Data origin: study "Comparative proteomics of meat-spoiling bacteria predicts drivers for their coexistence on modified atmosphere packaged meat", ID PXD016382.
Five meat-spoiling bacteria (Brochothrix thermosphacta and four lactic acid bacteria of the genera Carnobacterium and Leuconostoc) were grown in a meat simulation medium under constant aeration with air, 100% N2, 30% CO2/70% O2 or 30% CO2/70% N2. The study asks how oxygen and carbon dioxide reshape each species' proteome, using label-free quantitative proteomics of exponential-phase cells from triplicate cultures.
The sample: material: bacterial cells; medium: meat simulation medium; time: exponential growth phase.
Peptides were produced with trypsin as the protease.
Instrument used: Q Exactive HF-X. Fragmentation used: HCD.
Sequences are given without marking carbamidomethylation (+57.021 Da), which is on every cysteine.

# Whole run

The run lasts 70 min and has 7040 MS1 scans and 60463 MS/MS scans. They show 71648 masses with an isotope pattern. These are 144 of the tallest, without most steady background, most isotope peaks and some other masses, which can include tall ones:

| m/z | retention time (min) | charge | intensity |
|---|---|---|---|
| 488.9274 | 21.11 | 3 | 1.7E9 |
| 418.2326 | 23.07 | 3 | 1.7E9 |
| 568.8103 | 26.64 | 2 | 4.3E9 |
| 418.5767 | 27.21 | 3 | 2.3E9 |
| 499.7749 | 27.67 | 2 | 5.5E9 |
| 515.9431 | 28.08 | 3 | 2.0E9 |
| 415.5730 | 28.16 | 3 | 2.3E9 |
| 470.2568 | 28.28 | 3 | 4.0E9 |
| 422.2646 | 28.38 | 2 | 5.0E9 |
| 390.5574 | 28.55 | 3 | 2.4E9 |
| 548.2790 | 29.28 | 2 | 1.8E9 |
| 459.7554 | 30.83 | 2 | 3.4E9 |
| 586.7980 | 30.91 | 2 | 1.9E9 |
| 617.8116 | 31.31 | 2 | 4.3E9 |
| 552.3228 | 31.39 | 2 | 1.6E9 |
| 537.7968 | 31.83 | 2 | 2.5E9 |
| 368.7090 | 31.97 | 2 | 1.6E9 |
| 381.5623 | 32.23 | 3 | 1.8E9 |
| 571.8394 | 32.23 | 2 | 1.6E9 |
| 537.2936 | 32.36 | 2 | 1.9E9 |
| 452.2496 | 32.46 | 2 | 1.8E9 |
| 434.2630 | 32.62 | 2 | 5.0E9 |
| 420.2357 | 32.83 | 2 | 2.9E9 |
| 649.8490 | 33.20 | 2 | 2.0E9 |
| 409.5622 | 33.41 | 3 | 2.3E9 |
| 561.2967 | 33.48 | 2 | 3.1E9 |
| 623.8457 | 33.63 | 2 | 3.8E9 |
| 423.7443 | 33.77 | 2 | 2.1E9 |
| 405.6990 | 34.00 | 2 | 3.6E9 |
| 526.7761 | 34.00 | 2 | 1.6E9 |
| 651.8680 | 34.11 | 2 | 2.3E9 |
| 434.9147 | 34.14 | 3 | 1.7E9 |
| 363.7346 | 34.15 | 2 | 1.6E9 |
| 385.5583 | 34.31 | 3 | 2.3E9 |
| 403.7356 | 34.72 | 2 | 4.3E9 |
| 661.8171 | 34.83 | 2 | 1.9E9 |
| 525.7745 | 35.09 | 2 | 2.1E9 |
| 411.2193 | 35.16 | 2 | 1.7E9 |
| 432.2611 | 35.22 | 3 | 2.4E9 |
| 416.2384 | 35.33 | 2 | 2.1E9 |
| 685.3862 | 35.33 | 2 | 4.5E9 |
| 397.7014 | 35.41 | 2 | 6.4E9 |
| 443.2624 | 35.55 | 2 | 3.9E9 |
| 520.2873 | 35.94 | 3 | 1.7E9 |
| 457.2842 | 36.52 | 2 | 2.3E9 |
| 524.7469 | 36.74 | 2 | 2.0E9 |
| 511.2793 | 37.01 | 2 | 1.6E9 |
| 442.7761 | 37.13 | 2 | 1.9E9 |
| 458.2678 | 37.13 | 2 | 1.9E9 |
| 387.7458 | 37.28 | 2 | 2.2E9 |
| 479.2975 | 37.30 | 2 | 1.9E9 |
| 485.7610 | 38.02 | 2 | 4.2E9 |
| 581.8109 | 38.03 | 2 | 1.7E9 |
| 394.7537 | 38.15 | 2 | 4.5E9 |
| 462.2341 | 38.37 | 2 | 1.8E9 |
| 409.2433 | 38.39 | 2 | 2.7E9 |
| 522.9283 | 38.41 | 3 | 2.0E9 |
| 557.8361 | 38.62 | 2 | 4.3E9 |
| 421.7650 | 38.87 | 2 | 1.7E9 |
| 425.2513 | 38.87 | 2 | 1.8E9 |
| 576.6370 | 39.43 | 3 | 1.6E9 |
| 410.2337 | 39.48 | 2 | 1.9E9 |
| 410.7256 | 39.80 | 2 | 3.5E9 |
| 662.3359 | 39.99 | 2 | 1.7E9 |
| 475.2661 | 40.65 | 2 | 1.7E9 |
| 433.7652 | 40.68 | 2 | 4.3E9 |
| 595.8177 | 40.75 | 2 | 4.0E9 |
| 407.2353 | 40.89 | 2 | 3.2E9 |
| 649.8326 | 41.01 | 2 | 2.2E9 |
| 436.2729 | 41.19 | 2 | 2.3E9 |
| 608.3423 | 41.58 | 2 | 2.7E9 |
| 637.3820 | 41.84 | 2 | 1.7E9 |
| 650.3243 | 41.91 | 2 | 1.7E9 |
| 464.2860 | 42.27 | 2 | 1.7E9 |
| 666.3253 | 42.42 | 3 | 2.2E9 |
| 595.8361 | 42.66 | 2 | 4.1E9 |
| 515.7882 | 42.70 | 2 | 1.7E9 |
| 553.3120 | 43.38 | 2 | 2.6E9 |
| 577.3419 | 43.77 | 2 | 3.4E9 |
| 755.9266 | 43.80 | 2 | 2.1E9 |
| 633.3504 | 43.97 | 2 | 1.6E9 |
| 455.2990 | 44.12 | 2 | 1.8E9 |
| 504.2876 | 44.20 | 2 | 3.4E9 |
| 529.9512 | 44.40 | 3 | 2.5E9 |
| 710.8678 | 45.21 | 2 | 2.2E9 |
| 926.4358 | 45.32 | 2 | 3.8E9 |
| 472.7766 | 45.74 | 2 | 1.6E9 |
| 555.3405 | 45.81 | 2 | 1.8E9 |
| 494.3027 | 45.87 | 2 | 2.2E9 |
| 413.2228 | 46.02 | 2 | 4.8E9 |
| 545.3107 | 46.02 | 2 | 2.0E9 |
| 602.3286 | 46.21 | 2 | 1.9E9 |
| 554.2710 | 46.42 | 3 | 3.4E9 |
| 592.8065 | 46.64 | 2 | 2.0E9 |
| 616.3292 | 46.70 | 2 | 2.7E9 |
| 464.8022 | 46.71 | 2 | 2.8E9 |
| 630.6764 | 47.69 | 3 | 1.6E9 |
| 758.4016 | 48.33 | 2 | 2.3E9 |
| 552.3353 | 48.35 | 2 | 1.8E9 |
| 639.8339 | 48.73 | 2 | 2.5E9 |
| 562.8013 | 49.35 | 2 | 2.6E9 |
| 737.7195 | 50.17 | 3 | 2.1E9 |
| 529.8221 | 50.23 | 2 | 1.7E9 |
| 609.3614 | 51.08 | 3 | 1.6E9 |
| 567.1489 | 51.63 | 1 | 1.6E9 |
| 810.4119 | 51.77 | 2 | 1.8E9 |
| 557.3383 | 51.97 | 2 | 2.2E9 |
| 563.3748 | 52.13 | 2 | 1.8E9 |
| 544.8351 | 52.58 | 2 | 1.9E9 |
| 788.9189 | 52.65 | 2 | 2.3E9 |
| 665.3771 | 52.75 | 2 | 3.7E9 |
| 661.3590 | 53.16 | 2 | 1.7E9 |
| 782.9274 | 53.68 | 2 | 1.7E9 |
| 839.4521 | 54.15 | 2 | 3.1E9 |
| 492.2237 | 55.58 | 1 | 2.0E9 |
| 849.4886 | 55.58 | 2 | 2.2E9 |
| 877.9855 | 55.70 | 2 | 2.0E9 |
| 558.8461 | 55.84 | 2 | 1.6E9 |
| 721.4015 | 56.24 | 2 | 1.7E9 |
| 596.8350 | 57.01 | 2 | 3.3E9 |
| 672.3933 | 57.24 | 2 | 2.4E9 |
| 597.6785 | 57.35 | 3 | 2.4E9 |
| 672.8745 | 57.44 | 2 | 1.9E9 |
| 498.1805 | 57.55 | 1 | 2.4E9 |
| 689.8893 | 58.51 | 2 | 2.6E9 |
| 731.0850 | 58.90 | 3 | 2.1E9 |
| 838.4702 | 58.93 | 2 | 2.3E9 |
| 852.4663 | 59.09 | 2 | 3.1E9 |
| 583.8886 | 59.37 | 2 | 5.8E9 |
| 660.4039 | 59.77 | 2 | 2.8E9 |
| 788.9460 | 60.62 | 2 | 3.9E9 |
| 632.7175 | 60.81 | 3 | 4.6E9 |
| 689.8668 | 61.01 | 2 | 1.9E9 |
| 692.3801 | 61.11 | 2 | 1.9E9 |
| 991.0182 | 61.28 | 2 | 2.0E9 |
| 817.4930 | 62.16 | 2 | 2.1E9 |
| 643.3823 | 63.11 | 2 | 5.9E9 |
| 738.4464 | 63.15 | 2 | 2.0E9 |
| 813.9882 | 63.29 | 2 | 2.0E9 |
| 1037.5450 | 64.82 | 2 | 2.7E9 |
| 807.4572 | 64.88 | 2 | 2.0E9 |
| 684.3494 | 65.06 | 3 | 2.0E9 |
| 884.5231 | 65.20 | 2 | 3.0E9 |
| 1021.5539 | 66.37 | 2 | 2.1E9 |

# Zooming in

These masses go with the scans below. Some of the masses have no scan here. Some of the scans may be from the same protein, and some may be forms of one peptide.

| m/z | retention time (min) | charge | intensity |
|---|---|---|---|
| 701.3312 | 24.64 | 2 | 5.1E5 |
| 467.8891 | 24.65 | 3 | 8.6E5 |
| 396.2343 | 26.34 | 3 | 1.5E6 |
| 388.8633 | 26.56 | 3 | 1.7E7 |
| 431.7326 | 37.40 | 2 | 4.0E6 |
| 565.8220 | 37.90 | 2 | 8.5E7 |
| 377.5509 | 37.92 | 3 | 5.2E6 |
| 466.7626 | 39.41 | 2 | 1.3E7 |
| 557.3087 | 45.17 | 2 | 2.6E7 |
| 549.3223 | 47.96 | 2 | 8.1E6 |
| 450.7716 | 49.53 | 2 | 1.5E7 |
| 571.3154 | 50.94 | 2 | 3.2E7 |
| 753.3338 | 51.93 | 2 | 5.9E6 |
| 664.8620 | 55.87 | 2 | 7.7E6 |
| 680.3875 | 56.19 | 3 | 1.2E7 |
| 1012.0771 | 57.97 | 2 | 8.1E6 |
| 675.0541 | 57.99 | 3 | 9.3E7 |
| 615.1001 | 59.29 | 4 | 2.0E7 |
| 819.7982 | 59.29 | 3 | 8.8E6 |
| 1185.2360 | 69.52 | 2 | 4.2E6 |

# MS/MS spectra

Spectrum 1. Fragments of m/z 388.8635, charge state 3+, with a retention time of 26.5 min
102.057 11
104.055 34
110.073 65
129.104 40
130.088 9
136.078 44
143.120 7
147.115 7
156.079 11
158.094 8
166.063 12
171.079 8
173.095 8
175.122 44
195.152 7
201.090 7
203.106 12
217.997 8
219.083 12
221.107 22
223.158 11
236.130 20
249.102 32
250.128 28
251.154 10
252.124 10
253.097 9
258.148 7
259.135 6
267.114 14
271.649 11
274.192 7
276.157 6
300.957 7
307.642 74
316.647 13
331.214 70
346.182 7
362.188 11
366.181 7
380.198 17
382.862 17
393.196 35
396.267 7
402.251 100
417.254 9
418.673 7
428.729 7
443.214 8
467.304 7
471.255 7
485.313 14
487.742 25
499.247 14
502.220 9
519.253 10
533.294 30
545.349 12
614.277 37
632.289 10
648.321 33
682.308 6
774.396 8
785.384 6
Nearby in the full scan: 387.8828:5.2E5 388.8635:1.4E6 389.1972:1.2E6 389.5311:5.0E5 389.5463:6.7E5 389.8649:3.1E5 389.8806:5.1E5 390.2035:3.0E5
Possible peptides:
* EHIHDMAGVR (99%)
Source protein: (P)ppGpp synthetase (relQ, A0A2X0Q2E7)
Interpreted peaks: 102.057 (a1) | 104.055 (immonium M) | 110.073 (immonium H) | 158.094 (y1-NH3) | 175.122 (y1) | 223.158 (int. HI-CO) | 249.102 (b2-H2O) | 250.128 (b4-H2O^2) | 251.154 (int. HI) | 253.097 (int. HD) | 259.135 (b4^2) | 267.114 (b2) | 274.192 (y2) | 307.642 (b5-H2O^2) | 316.647 (b5^2) | 331.214 (y3) | 362.188 (b3-H2O) | 366.181 (int. IHD) | 380.198 (b3) | 382.862 (parent-H2O^3) | 393.196 (y7^2) | 402.251 (y4) | 499.247 (b4-H2O) | 533.294 (y5) | 614.277 (b5-H2O) | 632.289 (b5) | 648.321 (y6) | 785.384 (y7)

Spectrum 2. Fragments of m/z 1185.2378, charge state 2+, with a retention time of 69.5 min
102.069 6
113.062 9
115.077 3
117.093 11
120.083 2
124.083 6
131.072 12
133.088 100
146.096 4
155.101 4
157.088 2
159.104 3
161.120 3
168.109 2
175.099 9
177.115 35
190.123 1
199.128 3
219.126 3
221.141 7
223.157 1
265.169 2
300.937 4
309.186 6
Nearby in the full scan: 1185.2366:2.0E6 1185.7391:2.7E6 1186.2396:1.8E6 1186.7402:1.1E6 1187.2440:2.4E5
Possible peptides: unknown

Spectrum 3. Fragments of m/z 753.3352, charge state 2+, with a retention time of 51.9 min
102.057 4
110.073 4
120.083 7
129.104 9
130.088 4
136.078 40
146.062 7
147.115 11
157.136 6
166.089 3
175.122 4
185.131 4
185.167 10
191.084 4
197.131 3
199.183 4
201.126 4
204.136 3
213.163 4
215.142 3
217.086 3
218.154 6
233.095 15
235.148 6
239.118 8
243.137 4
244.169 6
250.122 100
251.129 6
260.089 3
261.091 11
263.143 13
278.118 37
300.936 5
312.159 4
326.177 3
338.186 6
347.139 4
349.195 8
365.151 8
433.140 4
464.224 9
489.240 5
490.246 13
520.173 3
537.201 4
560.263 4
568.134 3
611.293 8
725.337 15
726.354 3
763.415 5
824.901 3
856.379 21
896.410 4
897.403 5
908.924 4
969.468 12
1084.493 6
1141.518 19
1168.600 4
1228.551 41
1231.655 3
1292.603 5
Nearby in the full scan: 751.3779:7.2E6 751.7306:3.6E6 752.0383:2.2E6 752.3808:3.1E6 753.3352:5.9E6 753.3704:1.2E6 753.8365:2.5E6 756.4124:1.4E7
Possible peptides:
* NYSGDIMNFDMAK (99%)
Source protein: Dihydroxyacetone kinase, N-terminal domain (dhaK, A0A2X0QPI5)
Interpreted peaks: 120.083 (immonium F) | 129.104 (y1-H2O) | 130.088 (y1-NH3) | 136.078 (immonium Y) | 147.115 (y1) | 201.126 (y2-NH3) | 218.154 (y2) | 250.122 (a2) | 260.089 (int. SGD) | 261.091 (b2-NH3) | 278.118 (b2) | 347.139 (b3-H2O) | 349.195 (y3) | 365.151 (b3) | 464.224 (y4) | 520.173 (b5-NH3) | 537.201 (b5) | 611.293 (y5) | 725.337 (y6) | 856.379 (y7) | 969.468 (y8) | 1084.493 (y9) | 1141.518 (y10) | 1228.551 (y11)

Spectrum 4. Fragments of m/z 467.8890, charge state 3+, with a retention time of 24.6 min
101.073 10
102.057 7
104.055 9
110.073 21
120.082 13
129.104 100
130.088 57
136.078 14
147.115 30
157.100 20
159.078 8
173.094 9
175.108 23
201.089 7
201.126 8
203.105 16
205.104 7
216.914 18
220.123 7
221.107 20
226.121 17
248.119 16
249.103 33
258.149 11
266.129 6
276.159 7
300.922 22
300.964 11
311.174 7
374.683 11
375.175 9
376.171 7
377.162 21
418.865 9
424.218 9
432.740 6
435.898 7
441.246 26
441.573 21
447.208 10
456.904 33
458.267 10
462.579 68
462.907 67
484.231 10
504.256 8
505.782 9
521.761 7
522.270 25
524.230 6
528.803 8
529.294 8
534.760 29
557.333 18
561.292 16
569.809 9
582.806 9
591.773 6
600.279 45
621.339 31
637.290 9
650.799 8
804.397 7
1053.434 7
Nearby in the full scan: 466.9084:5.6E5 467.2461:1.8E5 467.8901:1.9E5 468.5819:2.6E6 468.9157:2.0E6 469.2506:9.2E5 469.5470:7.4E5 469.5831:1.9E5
Possible peptides:
* TTMTYERNEEK (99%)
Source protein: Peroxiredoxin (CNY62_01200, A0A1D2LUM2)
Interpreted peaks: 102.057 (immonium E) | 104.055 (immonium M) | 129.104 (y1-H2O) | 130.088 (y1-NH3) | 136.078 (immonium Y) | 147.115 (y1) | 175.108 (a2) | 203.105 (b2) | 258.149 (y2-H2O) | 276.159 (y2) | 484.231 (y7^2) | 534.760 (y8^2) | 591.773 (y9-NH3^2) | 600.279 (y9^2) | 650.799 (y10^2) | 804.397 (y6)

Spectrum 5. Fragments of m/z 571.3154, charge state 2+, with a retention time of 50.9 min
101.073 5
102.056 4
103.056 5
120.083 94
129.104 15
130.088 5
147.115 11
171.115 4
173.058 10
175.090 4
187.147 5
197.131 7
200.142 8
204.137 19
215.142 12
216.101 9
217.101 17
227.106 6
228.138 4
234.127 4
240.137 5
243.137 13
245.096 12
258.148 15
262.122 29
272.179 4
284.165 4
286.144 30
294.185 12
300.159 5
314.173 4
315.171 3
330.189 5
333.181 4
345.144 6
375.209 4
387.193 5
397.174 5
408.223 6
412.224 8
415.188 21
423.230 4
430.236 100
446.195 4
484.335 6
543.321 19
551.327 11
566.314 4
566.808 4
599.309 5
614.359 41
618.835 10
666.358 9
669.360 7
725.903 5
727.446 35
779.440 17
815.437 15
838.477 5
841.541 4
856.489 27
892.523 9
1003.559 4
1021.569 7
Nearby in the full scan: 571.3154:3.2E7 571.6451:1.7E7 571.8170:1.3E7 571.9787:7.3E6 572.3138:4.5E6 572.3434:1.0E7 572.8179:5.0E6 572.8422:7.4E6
Possible peptides:
* DGLEIALPEGK (99%)
Source protein: Peroxiredoxin (CNY62_01200, A0A1D2LUM2)
Interpreted peaks: 102.056 (immonium E) | 129.104 (y1-H2O) | 130.088 (y1-NH3) | 147.115 (y1) | 171.115 (int. GL) | 173.058 (b2) | 204.137 (y2) | 215.142 (int. LE-CO) | 227.106 (int. PE) | 243.137 (int. LE) | 258.148 (a3) | 286.144 (b3) | 300.159 (int. GLE) | 314.173 (int. EIA) | 315.171 (y3-H2O) | 333.181 (y3) | 387.193 (a4) | 397.174 (b4-H2O) | 412.224 (y4-H2O) | 415.188 (b4) | 430.236 (y4) | 543.321 (y5) | 599.309 (b6) | 614.359 (y6) | 727.446 (y7) | 838.477 (y8-H2O) | 856.489 (y8)

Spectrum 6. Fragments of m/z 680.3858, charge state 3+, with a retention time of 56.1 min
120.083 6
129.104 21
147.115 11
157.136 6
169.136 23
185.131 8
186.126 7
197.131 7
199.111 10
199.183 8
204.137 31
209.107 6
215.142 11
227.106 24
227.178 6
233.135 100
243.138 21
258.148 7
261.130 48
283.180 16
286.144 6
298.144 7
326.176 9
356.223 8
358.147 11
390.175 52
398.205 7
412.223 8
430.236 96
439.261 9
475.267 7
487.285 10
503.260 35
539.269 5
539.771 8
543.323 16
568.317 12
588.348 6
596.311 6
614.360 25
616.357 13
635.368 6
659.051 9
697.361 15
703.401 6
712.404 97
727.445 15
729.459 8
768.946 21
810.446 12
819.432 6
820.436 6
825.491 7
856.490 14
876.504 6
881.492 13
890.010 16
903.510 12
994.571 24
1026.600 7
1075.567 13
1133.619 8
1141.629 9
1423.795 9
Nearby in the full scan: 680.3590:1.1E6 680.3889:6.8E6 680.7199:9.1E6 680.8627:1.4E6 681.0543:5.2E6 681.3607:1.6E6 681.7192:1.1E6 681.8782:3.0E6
Against scan 5, this peptide measures about 897.52 Da heavier. Shared peaks include that scan's y1, y2, y4, y5, y6, y7 and y8.
Possible peptides:
* M[Oxidation]IELLPGKDGLEIALPEGK (99%)
Source protein: Peroxiredoxin (CNY62_01200, A0A1D2LUM2)
Interpreted peaks: 129.104 (y1-H2O) | 147.115 (y1) | 157.136 (int. IA-CO) | 185.131 (int. IA) | 186.126 (y2-H2O) | 197.131 (b2-CH4SO) | 199.111 (int. PE-CO) | 199.183 (int. LL-CO) | 204.137 (y2) | 215.142 (int. IE-CO) | 227.106 (int. PE) | 227.178 (int. LL) | 233.135 (a2) | 243.138 (int. IE) | 261.130 (b2) | 283.180 (int. PGK) | 286.144 (int. DGL) | 326.176 (b3-CH4SO) | 356.223 (int. IEL) | 390.175 (b3) | 412.223 (y4-H2O) | 430.236 (y4) | 439.261 (b4-CH4SO) | 475.267 (a4) | 503.260 (b4) | 543.323 (y5) | 568.317 (int. PGKDGL) | 614.360 (y6) | 635.368 (y12^2) | 659.051 (parent-CH4SO^3) | 703.401 (y14-H2O^2) | 712.404 (y14^2) | 727.445 (y7) | 768.946 (y15^2) | 825.491 (y16^2) | 856.490 (y8) | 881.492 (b8-NH3) | 890.010 (y17^2) | 1026.600 (y10) | 1141.629 (y11) | 1423.795 (y14)

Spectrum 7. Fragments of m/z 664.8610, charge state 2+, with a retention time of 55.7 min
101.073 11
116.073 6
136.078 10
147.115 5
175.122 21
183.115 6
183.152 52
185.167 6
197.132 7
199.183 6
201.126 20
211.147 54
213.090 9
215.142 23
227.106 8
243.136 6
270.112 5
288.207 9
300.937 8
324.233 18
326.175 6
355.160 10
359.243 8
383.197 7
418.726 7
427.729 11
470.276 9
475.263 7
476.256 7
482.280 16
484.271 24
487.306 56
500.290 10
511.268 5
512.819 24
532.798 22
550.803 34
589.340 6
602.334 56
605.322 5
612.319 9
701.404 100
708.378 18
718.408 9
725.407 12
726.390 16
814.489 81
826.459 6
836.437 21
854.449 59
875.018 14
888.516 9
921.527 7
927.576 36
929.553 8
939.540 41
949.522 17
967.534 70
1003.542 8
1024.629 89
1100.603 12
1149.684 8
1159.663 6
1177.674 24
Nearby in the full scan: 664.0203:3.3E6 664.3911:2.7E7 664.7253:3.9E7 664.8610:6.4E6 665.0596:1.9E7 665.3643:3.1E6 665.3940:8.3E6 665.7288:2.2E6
Possible peptides:
* EVPDGLIDELTK (90%)
Source protein: (P)ppGpp synthetase (relQ, A0A2X0Q2E7)
Interpreted peaks: 147.115 (y1) | 201.126 (a2) | 326.175 (b3) | 550.803 (y10^2) | 605.322 (y5) | 718.408 (y6) | 888.516 (y8) | 1003.542 (y9) | 1100.603 (y10)
Likely co-fragmented peptide: EITRPEQLPLIVDQAIR, charge 3, m/z 664.39; its peaks: 175.122 (y1) | 243.136 (b2) | 288.207 (y2) | 359.243 (y3) | 487.306 (y4) | 500.290 (b4) | 602.334 (y5) | 701.404 (y6) | 726.390 (b6) | 814.489 (y7) | 854.449 (b7) | 927.576 (y8) | 967.534 (b8) | 1024.629 (y9) | 1177.674 (b10)

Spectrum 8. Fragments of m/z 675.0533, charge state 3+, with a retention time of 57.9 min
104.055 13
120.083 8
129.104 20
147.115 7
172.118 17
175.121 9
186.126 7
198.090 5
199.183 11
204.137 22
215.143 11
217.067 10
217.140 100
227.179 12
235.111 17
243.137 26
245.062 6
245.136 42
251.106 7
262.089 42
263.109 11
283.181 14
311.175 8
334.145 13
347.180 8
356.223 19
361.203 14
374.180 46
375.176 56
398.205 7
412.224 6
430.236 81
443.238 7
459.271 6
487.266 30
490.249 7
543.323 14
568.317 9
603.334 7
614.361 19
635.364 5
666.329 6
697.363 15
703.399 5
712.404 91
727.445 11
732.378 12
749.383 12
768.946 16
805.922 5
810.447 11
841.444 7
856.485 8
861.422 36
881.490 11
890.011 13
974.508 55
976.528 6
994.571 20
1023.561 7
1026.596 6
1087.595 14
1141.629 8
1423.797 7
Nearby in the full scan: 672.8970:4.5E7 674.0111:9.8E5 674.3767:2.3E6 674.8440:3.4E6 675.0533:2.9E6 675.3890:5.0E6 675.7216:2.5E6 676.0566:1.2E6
Against scan 6, this peptide measures about 16.00 Da lighter. Shared peaks include that scan's y8, y10, y11, y12^2, y14, y14^2, y15^2 and y17^2. Shifted by that mass: that scan's b2 to 245.136, b3 to 374.180, b4 to 487.266.
Possible peptides:
* MIELLPGKDGLEIALPEGK (99%)
Source protein: Peroxiredoxin (CNY62_01200, A0A1D2LUM2)
Interpreted peaks: 104.055 (immonium M) | 129.104 (y1-H2O) | 147.115 (y1) | 186.126 (y2-H2O) | 199.183 (int. LL-CO) | 204.137 (y2) | 215.143 (int. IE-CO) | 217.140 (a2) | 227.179 (int. LL) | 243.137 (int. IE) | 245.136 (b2) | 283.181 (int. PGK) | 356.223 (int. IEL) | 374.180 (b3) | 412.224 (y4-H2O) | 430.236 (y4) | 459.271 (a4) | 487.266 (b4) | 543.323 (y5) | 568.317 (int. PGKDGL) | 614.361 (y6) | 635.364 (y12^2) | 703.399 (y14-H2O^2) | 712.404 (y14^2) | 727.445 (y7) | 768.946 (y15^2) | 856.485 (y8) | 881.490 (y17-NH3^2) | 890.011 (y17^2) | 1026.596 (y10) | 1141.629 (y11) | 1423.797 (y14)
Likely co-fragmented peptide: M[Oxidation]NIIEELEWR, charge 2, m/z 674.84; its peaks: 175.121 (y1) | 262.089 (b2) | 361.203 (y2) | 375.176 (b3) | 490.249 (y3) | 603.334 (y4) | 732.378 (y5) | 861.422 (y6) | 974.508 (y7) | 1087.595 (y8)

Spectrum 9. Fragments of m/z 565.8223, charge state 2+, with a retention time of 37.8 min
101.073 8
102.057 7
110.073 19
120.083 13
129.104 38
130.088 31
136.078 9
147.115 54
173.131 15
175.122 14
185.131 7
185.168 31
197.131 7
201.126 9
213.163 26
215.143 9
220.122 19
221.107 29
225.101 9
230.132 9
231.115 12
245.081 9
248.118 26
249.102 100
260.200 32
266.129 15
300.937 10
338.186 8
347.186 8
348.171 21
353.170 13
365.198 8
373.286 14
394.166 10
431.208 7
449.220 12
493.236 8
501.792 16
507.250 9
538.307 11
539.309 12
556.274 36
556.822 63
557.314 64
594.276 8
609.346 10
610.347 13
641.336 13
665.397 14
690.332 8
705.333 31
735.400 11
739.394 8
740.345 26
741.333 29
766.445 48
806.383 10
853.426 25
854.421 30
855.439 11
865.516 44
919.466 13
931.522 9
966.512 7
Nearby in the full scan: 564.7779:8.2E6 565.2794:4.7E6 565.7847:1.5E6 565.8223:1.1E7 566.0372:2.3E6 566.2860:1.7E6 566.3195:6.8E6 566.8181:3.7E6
Possible peptides:
* QHVTYEILK (99%)
Source protein: Peroxiredoxin (CNY62_01200, A0A1D2LUM2)
Interpreted peaks: 101.073 (a1) | 102.057 (immonium E) | 110.073 (immonium H) | 129.104 (y1-H2O) | 130.088 (y1-NH3) | 136.078 (immonium Y) | 147.115 (y1) | 173.131 (int. VT-CO) | 201.126 (int. VT) | 248.118 (b2-H2O) | 249.102 (b2-NH3) | 260.200 (y2) | 266.129 (b2) | 338.186 (int. HVT) | 347.186 (b3-H2O) | 348.171 (b3-NH3) | 365.198 (b3) | 373.286 (y3) | 394.166 (int. TYE) | 449.220 (b4-NH3) | 493.236 (int. VTYE) | 501.792 (y8^2) | 507.250 (int. TYEI) | 556.822 (parent-H2O^2) | 557.314 (parent-NH3^2) | 665.397 (y5) | 740.345 (b6-H2O) | 741.333 (b6-NH3) | 766.445 (y6) | 853.426 (b7-H2O) | 854.421 (b7-NH3) | 865.516 (y7) | 966.512 (b8-H2O)

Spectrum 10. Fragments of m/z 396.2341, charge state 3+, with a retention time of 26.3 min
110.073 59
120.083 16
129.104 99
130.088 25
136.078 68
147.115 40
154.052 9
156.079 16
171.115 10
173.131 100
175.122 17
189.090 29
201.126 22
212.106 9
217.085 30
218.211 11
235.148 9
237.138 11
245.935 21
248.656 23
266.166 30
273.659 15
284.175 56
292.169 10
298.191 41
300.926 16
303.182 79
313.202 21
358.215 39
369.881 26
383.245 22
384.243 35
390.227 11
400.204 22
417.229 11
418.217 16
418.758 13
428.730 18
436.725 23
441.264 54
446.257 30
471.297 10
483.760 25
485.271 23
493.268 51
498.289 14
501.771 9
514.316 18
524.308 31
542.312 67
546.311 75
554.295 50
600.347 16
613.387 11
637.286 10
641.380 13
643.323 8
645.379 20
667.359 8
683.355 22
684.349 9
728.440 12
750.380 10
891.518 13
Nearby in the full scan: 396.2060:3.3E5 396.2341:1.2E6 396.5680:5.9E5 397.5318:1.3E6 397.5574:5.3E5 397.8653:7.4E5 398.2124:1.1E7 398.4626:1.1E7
Possible peptides:
* RGVAGTVYVHK (99%)
Source protein: Dihydroxyacetone kinase, N-terminal domain (dhaK, A0A2X0QPI5)
Interpreted peaks: 110.073 (immonium H) | 129.104 (y1-H2O) | 130.088 (y1-NH3) | 136.078 (immonium Y) | 147.115 (y1) | 266.166 (y2-H2O) | 273.659 (y4^2) | 284.175 (y2) | 292.169 (y8^3) | 313.202 (b3) | 383.245 (y3) | 384.243 (b4) | 390.227 (parent-H2O^3) | 400.204 (int. YVH) | 441.264 (b5) | 514.316 (a6) | 542.312 (b6) | 546.311 (y4) | 613.387 (a7) | 641.380 (b7) | 645.379 (y5)

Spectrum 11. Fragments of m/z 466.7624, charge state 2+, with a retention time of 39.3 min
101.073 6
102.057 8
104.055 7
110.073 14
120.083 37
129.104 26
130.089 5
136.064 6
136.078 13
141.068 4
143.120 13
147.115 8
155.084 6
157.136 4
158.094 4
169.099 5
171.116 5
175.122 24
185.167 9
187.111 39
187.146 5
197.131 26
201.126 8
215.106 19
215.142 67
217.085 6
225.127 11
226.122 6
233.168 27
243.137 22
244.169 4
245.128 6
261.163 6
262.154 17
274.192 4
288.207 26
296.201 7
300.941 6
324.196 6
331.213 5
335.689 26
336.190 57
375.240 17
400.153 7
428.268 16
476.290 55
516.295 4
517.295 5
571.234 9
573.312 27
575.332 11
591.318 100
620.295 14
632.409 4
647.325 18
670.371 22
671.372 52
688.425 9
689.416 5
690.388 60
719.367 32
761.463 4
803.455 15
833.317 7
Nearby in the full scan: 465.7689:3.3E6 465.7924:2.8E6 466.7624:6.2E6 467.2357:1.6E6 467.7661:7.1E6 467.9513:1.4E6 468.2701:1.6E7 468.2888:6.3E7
Possible peptides:
* ELVDTLSR (99%)
Source protein: Dihydroxyacetone kinase, N-terminal domain (dhaK, A0A2X0QPI5)
Interpreted peaks: 102.057 (a1) | 158.094 (y1-NH3) | 175.122 (y1) | 187.111 (int. VD-CO) | 201.126 (int. LS) | 215.106 (int. VD) | 215.142 (a2) | 217.085 (int. DT) | 225.127 (b2-H2O) | 243.137 (b2) | 245.128 (y2-NH3) | 262.154 (y2) | 324.196 (b3-H2O) | 375.240 (y3) | 476.290 (y4) | 573.312 (y5-H2O) | 591.318 (y5) | 671.372 (b6) | 690.388 (y6)

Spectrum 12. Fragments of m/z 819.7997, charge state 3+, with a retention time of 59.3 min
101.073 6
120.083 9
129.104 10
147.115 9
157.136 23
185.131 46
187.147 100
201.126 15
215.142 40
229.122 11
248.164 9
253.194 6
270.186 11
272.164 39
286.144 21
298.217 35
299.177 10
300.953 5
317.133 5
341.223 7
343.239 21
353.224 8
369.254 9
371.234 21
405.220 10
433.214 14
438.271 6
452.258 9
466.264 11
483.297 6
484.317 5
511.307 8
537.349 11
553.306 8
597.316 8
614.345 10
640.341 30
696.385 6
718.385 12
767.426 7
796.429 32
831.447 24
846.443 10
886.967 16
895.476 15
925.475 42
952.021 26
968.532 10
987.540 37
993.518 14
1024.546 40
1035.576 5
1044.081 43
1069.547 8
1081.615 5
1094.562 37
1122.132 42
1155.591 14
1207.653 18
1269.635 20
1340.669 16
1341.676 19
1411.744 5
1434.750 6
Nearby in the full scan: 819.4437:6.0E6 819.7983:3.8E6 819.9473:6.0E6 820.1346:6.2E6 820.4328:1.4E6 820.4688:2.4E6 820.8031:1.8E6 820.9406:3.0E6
Possible peptides:
* TIGVLALQGAVSEHLSQIEGLGHK (99%)
Source protein: glutaminase (pdxT, A0A1D2L149)
Interpreted peaks: 101.073 (immonium Q) | 129.104 (y1-H2O) | 147.115 (y1) | 187.147 (a2) | 201.126 (int. LS) | 215.142 (b2) | 270.186 (int. IGV) | 272.164 (b3) | 299.177 (int. LQG) | 341.223 (int. GVLA) | 343.239 (a4) | 353.224 (b4-H2O) | 371.234 (b4) | 484.317 (b5) | 511.307 (y5) | 537.349 (b6-H2O) | 831.447 (y16^2) | 886.967 (y17-NH3^2) | 895.476 (y17^2) | 952.021 (y18^2) | 968.532 (y9) | 987.540 (y19^2) | 1035.576 (y20-NH3^2) | 1044.081 (y20^2) | 1081.615 (y10) | 1122.132 (y22^2) | 1434.750 (y13)
Likely co-fragmented peptide: ALIANMVEGVSTGFTK, charge 2, m/z 819.44; its peaks: 185.131 (b2) | 248.164 (y2) | 298.217 (b3) | 369.254 (b4) | 452.258 (y4) | 483.297 (b5) | 553.306 (y5) | 614.345 (b6) | 640.341 (y6) | 796.429 (y8) | 925.475 (y9) | 1024.546 (y10) | 1155.591 (y11) | 1269.635 (y12) | 1340.669 (y13)

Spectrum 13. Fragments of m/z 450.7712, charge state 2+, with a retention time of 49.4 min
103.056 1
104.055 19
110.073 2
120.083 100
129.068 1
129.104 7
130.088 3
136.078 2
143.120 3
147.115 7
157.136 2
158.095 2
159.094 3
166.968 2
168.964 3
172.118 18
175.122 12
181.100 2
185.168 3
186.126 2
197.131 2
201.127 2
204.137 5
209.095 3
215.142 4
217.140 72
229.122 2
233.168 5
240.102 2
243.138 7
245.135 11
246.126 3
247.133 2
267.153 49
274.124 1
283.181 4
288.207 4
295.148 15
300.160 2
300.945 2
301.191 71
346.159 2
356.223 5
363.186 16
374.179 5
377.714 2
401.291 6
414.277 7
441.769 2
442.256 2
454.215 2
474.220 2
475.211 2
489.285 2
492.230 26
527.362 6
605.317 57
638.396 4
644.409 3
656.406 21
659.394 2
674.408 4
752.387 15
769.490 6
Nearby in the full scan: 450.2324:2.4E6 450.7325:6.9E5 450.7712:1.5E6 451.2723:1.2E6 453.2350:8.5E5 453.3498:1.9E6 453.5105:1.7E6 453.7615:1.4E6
Against scan 8, the neutral mass is about 1122.61 Da lighter. Shared peaks include that scan's b2, b3, y1 and y2. Moved by the same mass: scan 8's y14 to 301.191 (y3 here).
Possible peptides:
* MIELLPGK (99%)
Source protein: Peroxiredoxin (CNY62_01200, A0A1D2LUM2)
Interpreted peaks: 104.055 (immonium M) | 129.104 (y1-H2O) | 130.088 (y1-NH3) | 147.115 (y1) | 186.126 (y2-H2O) | 204.137 (y2) | 217.140 (a2) | 245.135 (b2) | 283.181 (y3-H2O) | 301.191 (y3) | 356.223 (int. IEL) | 374.179 (b3) | 414.277 (y4) | 441.769 (parent-H2O^2) | 442.256 (parent-NH3^2) | 527.362 (y5) | 638.396 (y6-H2O) | 656.406 (y6) | 769.490 (y7)
Likely co-fragmented peptide: FFIEGMR, charge 2, m/z 450.23; its peaks: 175.122 (y1) | 295.148 (b2) | 363.186 (y3) | 492.230 (y4) | 605.317 (y5) | 752.387 (y6)

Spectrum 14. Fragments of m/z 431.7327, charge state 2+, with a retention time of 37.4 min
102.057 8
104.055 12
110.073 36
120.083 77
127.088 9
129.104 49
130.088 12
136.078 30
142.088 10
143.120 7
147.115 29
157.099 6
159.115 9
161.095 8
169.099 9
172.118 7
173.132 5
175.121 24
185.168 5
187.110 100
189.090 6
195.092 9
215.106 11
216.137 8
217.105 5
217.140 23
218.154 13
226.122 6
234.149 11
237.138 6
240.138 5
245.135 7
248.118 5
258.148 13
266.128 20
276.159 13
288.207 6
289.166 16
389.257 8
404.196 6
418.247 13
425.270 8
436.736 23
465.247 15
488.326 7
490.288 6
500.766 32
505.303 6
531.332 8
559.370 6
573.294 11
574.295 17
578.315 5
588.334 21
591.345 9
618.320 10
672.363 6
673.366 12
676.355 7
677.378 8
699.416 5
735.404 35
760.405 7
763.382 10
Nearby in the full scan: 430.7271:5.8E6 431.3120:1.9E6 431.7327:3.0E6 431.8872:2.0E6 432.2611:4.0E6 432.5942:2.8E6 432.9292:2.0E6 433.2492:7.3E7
Possible peptides:
* MLTIN[Deamidated]NR (30%)
Source protein: (P)ppGpp synthetase (relQ, A0A2X0Q2E7), if the peptide is right
Interpreted peaks: 104.055 (immonium M) | 175.121 (y1) | 217.140 (a2) | 245.135 (b2) | 289.166 (y2) | 404.196 (y3) | 574.295 (b5) | 618.320 (y5)

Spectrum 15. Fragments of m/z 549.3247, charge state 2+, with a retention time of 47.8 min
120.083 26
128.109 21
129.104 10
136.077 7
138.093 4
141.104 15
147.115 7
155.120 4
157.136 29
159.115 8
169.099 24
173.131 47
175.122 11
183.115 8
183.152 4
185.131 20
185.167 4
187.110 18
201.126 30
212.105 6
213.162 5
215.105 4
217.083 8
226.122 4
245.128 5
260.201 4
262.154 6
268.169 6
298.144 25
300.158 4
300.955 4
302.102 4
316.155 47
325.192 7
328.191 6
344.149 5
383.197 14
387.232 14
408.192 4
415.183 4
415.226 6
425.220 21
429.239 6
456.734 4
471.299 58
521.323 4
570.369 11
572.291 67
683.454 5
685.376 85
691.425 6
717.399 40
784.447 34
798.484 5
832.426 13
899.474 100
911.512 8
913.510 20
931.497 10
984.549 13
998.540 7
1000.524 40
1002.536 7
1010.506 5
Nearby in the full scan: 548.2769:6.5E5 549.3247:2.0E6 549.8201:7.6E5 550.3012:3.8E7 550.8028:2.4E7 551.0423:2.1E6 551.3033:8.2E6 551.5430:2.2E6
Possible peptides:
* IADDLVPNIK (99%)
Source protein: Dihydroxyacetone kinase, N-terminal domain (dhaK, A0A2X0QPI5)
Interpreted peaks: 129.104 (y1-H2O) | 147.115 (y1) | 157.136 (a2) | 185.131 (b2) | 260.201 (y2) | 300.158 (b3) | 471.299 (y4) | 570.369 (y5) | 683.454 (y6) | 798.484 (y7) | 913.510 (y8) | 984.549 (y9)
Likely co-fragmented peptide: VTDVLFYSR, charge 2, m/z 550.30; its peaks: 175.122 (y1) | 201.126 (b2) | 262.154 (y2) | 316.155 (b3) | 415.226 (b4) | 425.220 (y3) | 572.291 (y4) | 685.376 (y5) | 784.447 (y6) | 899.474 (y7) | 1000.524 (y8)

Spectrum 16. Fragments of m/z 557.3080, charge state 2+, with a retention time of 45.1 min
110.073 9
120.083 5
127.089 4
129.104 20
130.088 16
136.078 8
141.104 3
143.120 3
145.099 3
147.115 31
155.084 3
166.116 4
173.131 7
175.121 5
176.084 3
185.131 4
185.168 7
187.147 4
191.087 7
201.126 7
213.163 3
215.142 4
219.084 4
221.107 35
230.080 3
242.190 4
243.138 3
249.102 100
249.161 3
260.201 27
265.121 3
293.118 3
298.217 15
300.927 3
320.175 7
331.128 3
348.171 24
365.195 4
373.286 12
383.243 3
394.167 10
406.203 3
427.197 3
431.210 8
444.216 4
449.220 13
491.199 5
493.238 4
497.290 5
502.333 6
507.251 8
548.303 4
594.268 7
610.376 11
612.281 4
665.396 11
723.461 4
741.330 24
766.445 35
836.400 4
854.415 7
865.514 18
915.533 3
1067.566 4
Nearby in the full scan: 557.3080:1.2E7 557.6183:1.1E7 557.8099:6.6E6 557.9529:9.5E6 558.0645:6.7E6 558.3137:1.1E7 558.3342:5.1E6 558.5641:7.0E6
Against scan 9, this peptide measures about 17.03 Da lighter. The peaks in common include scan 9's y1, y2, y3, y5, y6 and y7. Shifted by that mass: scan 9's b2 to 249.102, b3 to 348.171.
Possible peptides:
* [Gln->pyro-Glu]-QHVTYEILK (99%)
Source protein: Peroxiredoxin (CNY62_01200, A0A1D2LUM2)
Interpreted peaks: 110.073 (immonium H) | 129.104 (y1-H2O) | 130.088 (y1-NH3) | 136.078 (immonium Y) | 147.115 (y1) | 173.131 (int. VT-CO) | 201.126 (int. VT) | 215.142 (int. EI-CO) | 221.107 (a2) | 242.190 (y2-H2O) | 243.138 (int. EI) | 249.102 (b2) | 260.201 (y2) | 265.121 (int. TY) | 293.118 (int. YE) | 320.175 (a3) | 348.171 (b3) | 373.286 (y3) | 394.167 (int. TYE) | 406.203 (int. YEI) | 431.210 (b4-H2O) | 449.220 (b4) | 493.238 (int. VTYE) | 502.333 (y4) | 507.251 (int. TYEI) | 548.303 (parent-H2O^2) | 612.281 (b5) | 665.396 (y5) | 741.330 (b6) | 766.445 (y6) | 836.400 (b7-H2O) | 854.415 (b7) | 865.514 (y7)

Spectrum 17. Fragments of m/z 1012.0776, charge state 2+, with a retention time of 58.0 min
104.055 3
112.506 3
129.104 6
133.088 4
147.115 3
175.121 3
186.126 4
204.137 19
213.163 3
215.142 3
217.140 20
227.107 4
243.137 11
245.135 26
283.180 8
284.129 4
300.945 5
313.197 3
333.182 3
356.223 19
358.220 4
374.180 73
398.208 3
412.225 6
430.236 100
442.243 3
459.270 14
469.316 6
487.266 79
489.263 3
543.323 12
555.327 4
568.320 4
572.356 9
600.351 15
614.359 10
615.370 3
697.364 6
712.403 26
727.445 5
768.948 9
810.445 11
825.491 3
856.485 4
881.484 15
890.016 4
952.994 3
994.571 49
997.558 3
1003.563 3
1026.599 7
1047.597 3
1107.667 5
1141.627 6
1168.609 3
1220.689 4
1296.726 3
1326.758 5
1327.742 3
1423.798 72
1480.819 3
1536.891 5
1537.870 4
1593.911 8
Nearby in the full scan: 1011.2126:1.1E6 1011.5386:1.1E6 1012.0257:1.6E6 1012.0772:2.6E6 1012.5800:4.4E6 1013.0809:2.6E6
Same neutral mass as scan 8, in a different charge state and at about the same time. The peaks in common include that scan's y7, y8, y10, y11, y14, y14^2, y15^2 and y17^2.
Possible peptides:
* MIELLPGKDGLEIALPEGK (99%)
Source protein: Peroxiredoxin (CNY62_01200, A0A1D2LUM2)
Interpreted peaks: 104.055 (immonium M) | 129.104 (y1-H2O) | 147.115 (y1) | 186.126 (y2-H2O) | 204.137 (y2) | 215.142 (int. IE-CO) | 217.140 (a2) | 227.107 (int. PE) | 243.137 (int. IE) | 245.135 (b2) | 283.180 (int. PGK) | 284.129 (int. PEG) | 333.182 (y3) | 356.223 (int. IEL) | 374.180 (b3) | 398.208 (int. PGKD) | 412.225 (y4-H2O) | 430.236 (y4) | 459.270 (a4) | 487.266 (b4) | 543.323 (y5) | 568.320 (int. PGKDGL) | 572.356 (a5) | 600.351 (b5) | 614.359 (y6) | 712.403 (y14^2) | 727.445 (y7) | 768.948 (y15^2) | 825.491 (y16^2) | 856.485 (y8) | 890.016 (y17^2) | 997.558 (b9) | 1003.563 (parent-NH3^2) | 1026.599 (y10) | 1141.627 (y11) | 1326.758 (y13) | 1423.798 (y14) | 1480.819 (b14) | 1536.891 (y15) | 1593.911 (b15)

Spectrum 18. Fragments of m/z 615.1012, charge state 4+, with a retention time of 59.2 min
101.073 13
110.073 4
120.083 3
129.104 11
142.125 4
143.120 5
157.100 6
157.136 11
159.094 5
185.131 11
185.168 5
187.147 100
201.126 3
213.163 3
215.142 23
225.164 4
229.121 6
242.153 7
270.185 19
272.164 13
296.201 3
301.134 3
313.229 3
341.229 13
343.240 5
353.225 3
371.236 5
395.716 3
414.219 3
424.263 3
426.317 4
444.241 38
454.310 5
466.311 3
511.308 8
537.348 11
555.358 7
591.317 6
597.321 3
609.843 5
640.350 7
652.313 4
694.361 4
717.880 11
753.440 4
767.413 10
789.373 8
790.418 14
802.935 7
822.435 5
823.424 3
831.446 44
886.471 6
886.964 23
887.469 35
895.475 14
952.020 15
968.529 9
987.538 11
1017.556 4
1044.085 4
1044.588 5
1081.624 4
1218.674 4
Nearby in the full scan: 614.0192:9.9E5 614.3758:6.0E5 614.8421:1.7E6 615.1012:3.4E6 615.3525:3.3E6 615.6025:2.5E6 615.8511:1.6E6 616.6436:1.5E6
Same neutral mass as scan 12, in a different charge state and at about the same time. The peaks in common include that scan's y5, y9, y10, y16^2, y17^2, y18^2, y19^2 and y20^2.
Possible peptides:
* TIGVLALQGAVSEHLSQIEGLGHK (99%)
Source protein: glutaminase (pdxT, A0A1D2L149)
Interpreted peaks: 101.073 (immonium Q) | 110.073 (immonium H) | 129.104 (y1-H2O) | 157.100 (int. GV) | 157.136 (int. LA-CO) | 185.131 (int. LA) | 185.168 (int. VL-CO) | 187.147 (a2) | 201.126 (int. LS) | 213.163 (int. VL) | 215.142 (b2) | 242.153 (int. LQ) | 270.185 (int. IGV) | 272.164 (b3) | 343.240 (a4) | 353.225 (b4-H2O) | 371.236 (b4) | 466.311 (b5-H2O) | 511.308 (y5) | 537.348 (b6-H2O) | 555.358 (b6) | 597.321 (y17^3) | 609.843 (y11^2) | 640.350 (y6) | 717.880 (y13^2) | 753.440 (y7) | 767.413 (y14^2) | 802.935 (y15^2) | 822.435 (y16-H2O^2) | 831.446 (y16^2) | 886.471 (y17-H2O^2) | 886.964 (y17-NH3^2) | 887.469 (y17-NH3^2 M+1) | 895.475 (y17^2) | 952.020 (y18^2) | 968.529 (y9) | 987.538 (y19^2) | 1044.085 (y20^2) | 1044.588 (y20^2 M+1) | 1081.624 (y10) | 1218.674 (y11)

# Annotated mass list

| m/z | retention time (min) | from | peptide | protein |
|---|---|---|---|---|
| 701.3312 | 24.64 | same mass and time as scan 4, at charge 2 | TTMTYERNEEK | Peroxiredoxin (A0A1D2LUM2) |
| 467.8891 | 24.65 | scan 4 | TTMTYERNEEK | Peroxiredoxin (A0A1D2LUM2) |
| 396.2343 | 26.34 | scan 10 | RGVAGTVYVHK | dhaK |
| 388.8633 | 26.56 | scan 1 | EHIHDMAGVR | relQ |
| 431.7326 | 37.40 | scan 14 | MLTIN[Deamidated]NR (only a guess) | relQ, if the peptide is right |
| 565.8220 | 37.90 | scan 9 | QHVTYEILK | Peroxiredoxin (A0A1D2LUM2) |
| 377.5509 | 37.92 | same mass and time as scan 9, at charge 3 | QHVTYEILK | Peroxiredoxin (A0A1D2LUM2) |
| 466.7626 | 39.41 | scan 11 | ELVDTLSR | dhaK |
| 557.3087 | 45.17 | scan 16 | [Gln->pyro-Glu]-QHVTYEILK | Peroxiredoxin (A0A1D2LUM2) |
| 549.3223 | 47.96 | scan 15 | IADDLVPNIK | dhaK |
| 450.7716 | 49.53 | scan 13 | MIELLPGK | Peroxiredoxin (A0A1D2LUM2) |
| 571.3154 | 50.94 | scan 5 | DGLEIALPEGK | Peroxiredoxin (A0A1D2LUM2) |
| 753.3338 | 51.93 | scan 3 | NYSGDIMNFDMAK | dhaK |
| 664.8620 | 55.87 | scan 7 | EVPDGLIDELTK | relQ |
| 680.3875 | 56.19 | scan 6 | M[Oxidation]IELLPGKDGLEIALPEGK | Peroxiredoxin (A0A1D2LUM2) |
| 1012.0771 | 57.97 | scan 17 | MIELLPGKDGLEIALPEGK | Peroxiredoxin (A0A1D2LUM2) |
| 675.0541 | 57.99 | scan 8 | MIELLPGKDGLEIALPEGK | Peroxiredoxin (A0A1D2LUM2) |
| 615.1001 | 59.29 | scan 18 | TIGVLALQGAVSEHLSQIEGLGHK | pdxT |
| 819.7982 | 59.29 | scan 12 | TIGVLALQGAVSEHLSQIEGLGHK | pdxT |
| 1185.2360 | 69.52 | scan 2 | unlabelled | - |

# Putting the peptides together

- Scans 1 and 7: 2 peptides of (P)ppGpp synthetase (relQ, A0A2X0Q2E7). These scans cover residues 78-87 and 174-185 of its 207 residues. Scan 14 may belong here too.
- Scans 3, 10, 11 and 15: 4 peptides of Dihydroxyacetone kinase, N-terminal domain (dhaK, A0A2X0QPI5). These scans cover residues 105-117, 148-158, 176-185 and 237-244 of its 329 residues.
- Scans 4, 5, 6, 8, 9, 13, 16 and 17: 5 peptides of Peroxiredoxin (CNY62_01200, A0A1D2LUM2). These scans cover residues 1-19 and 53-72 of its 127 residues.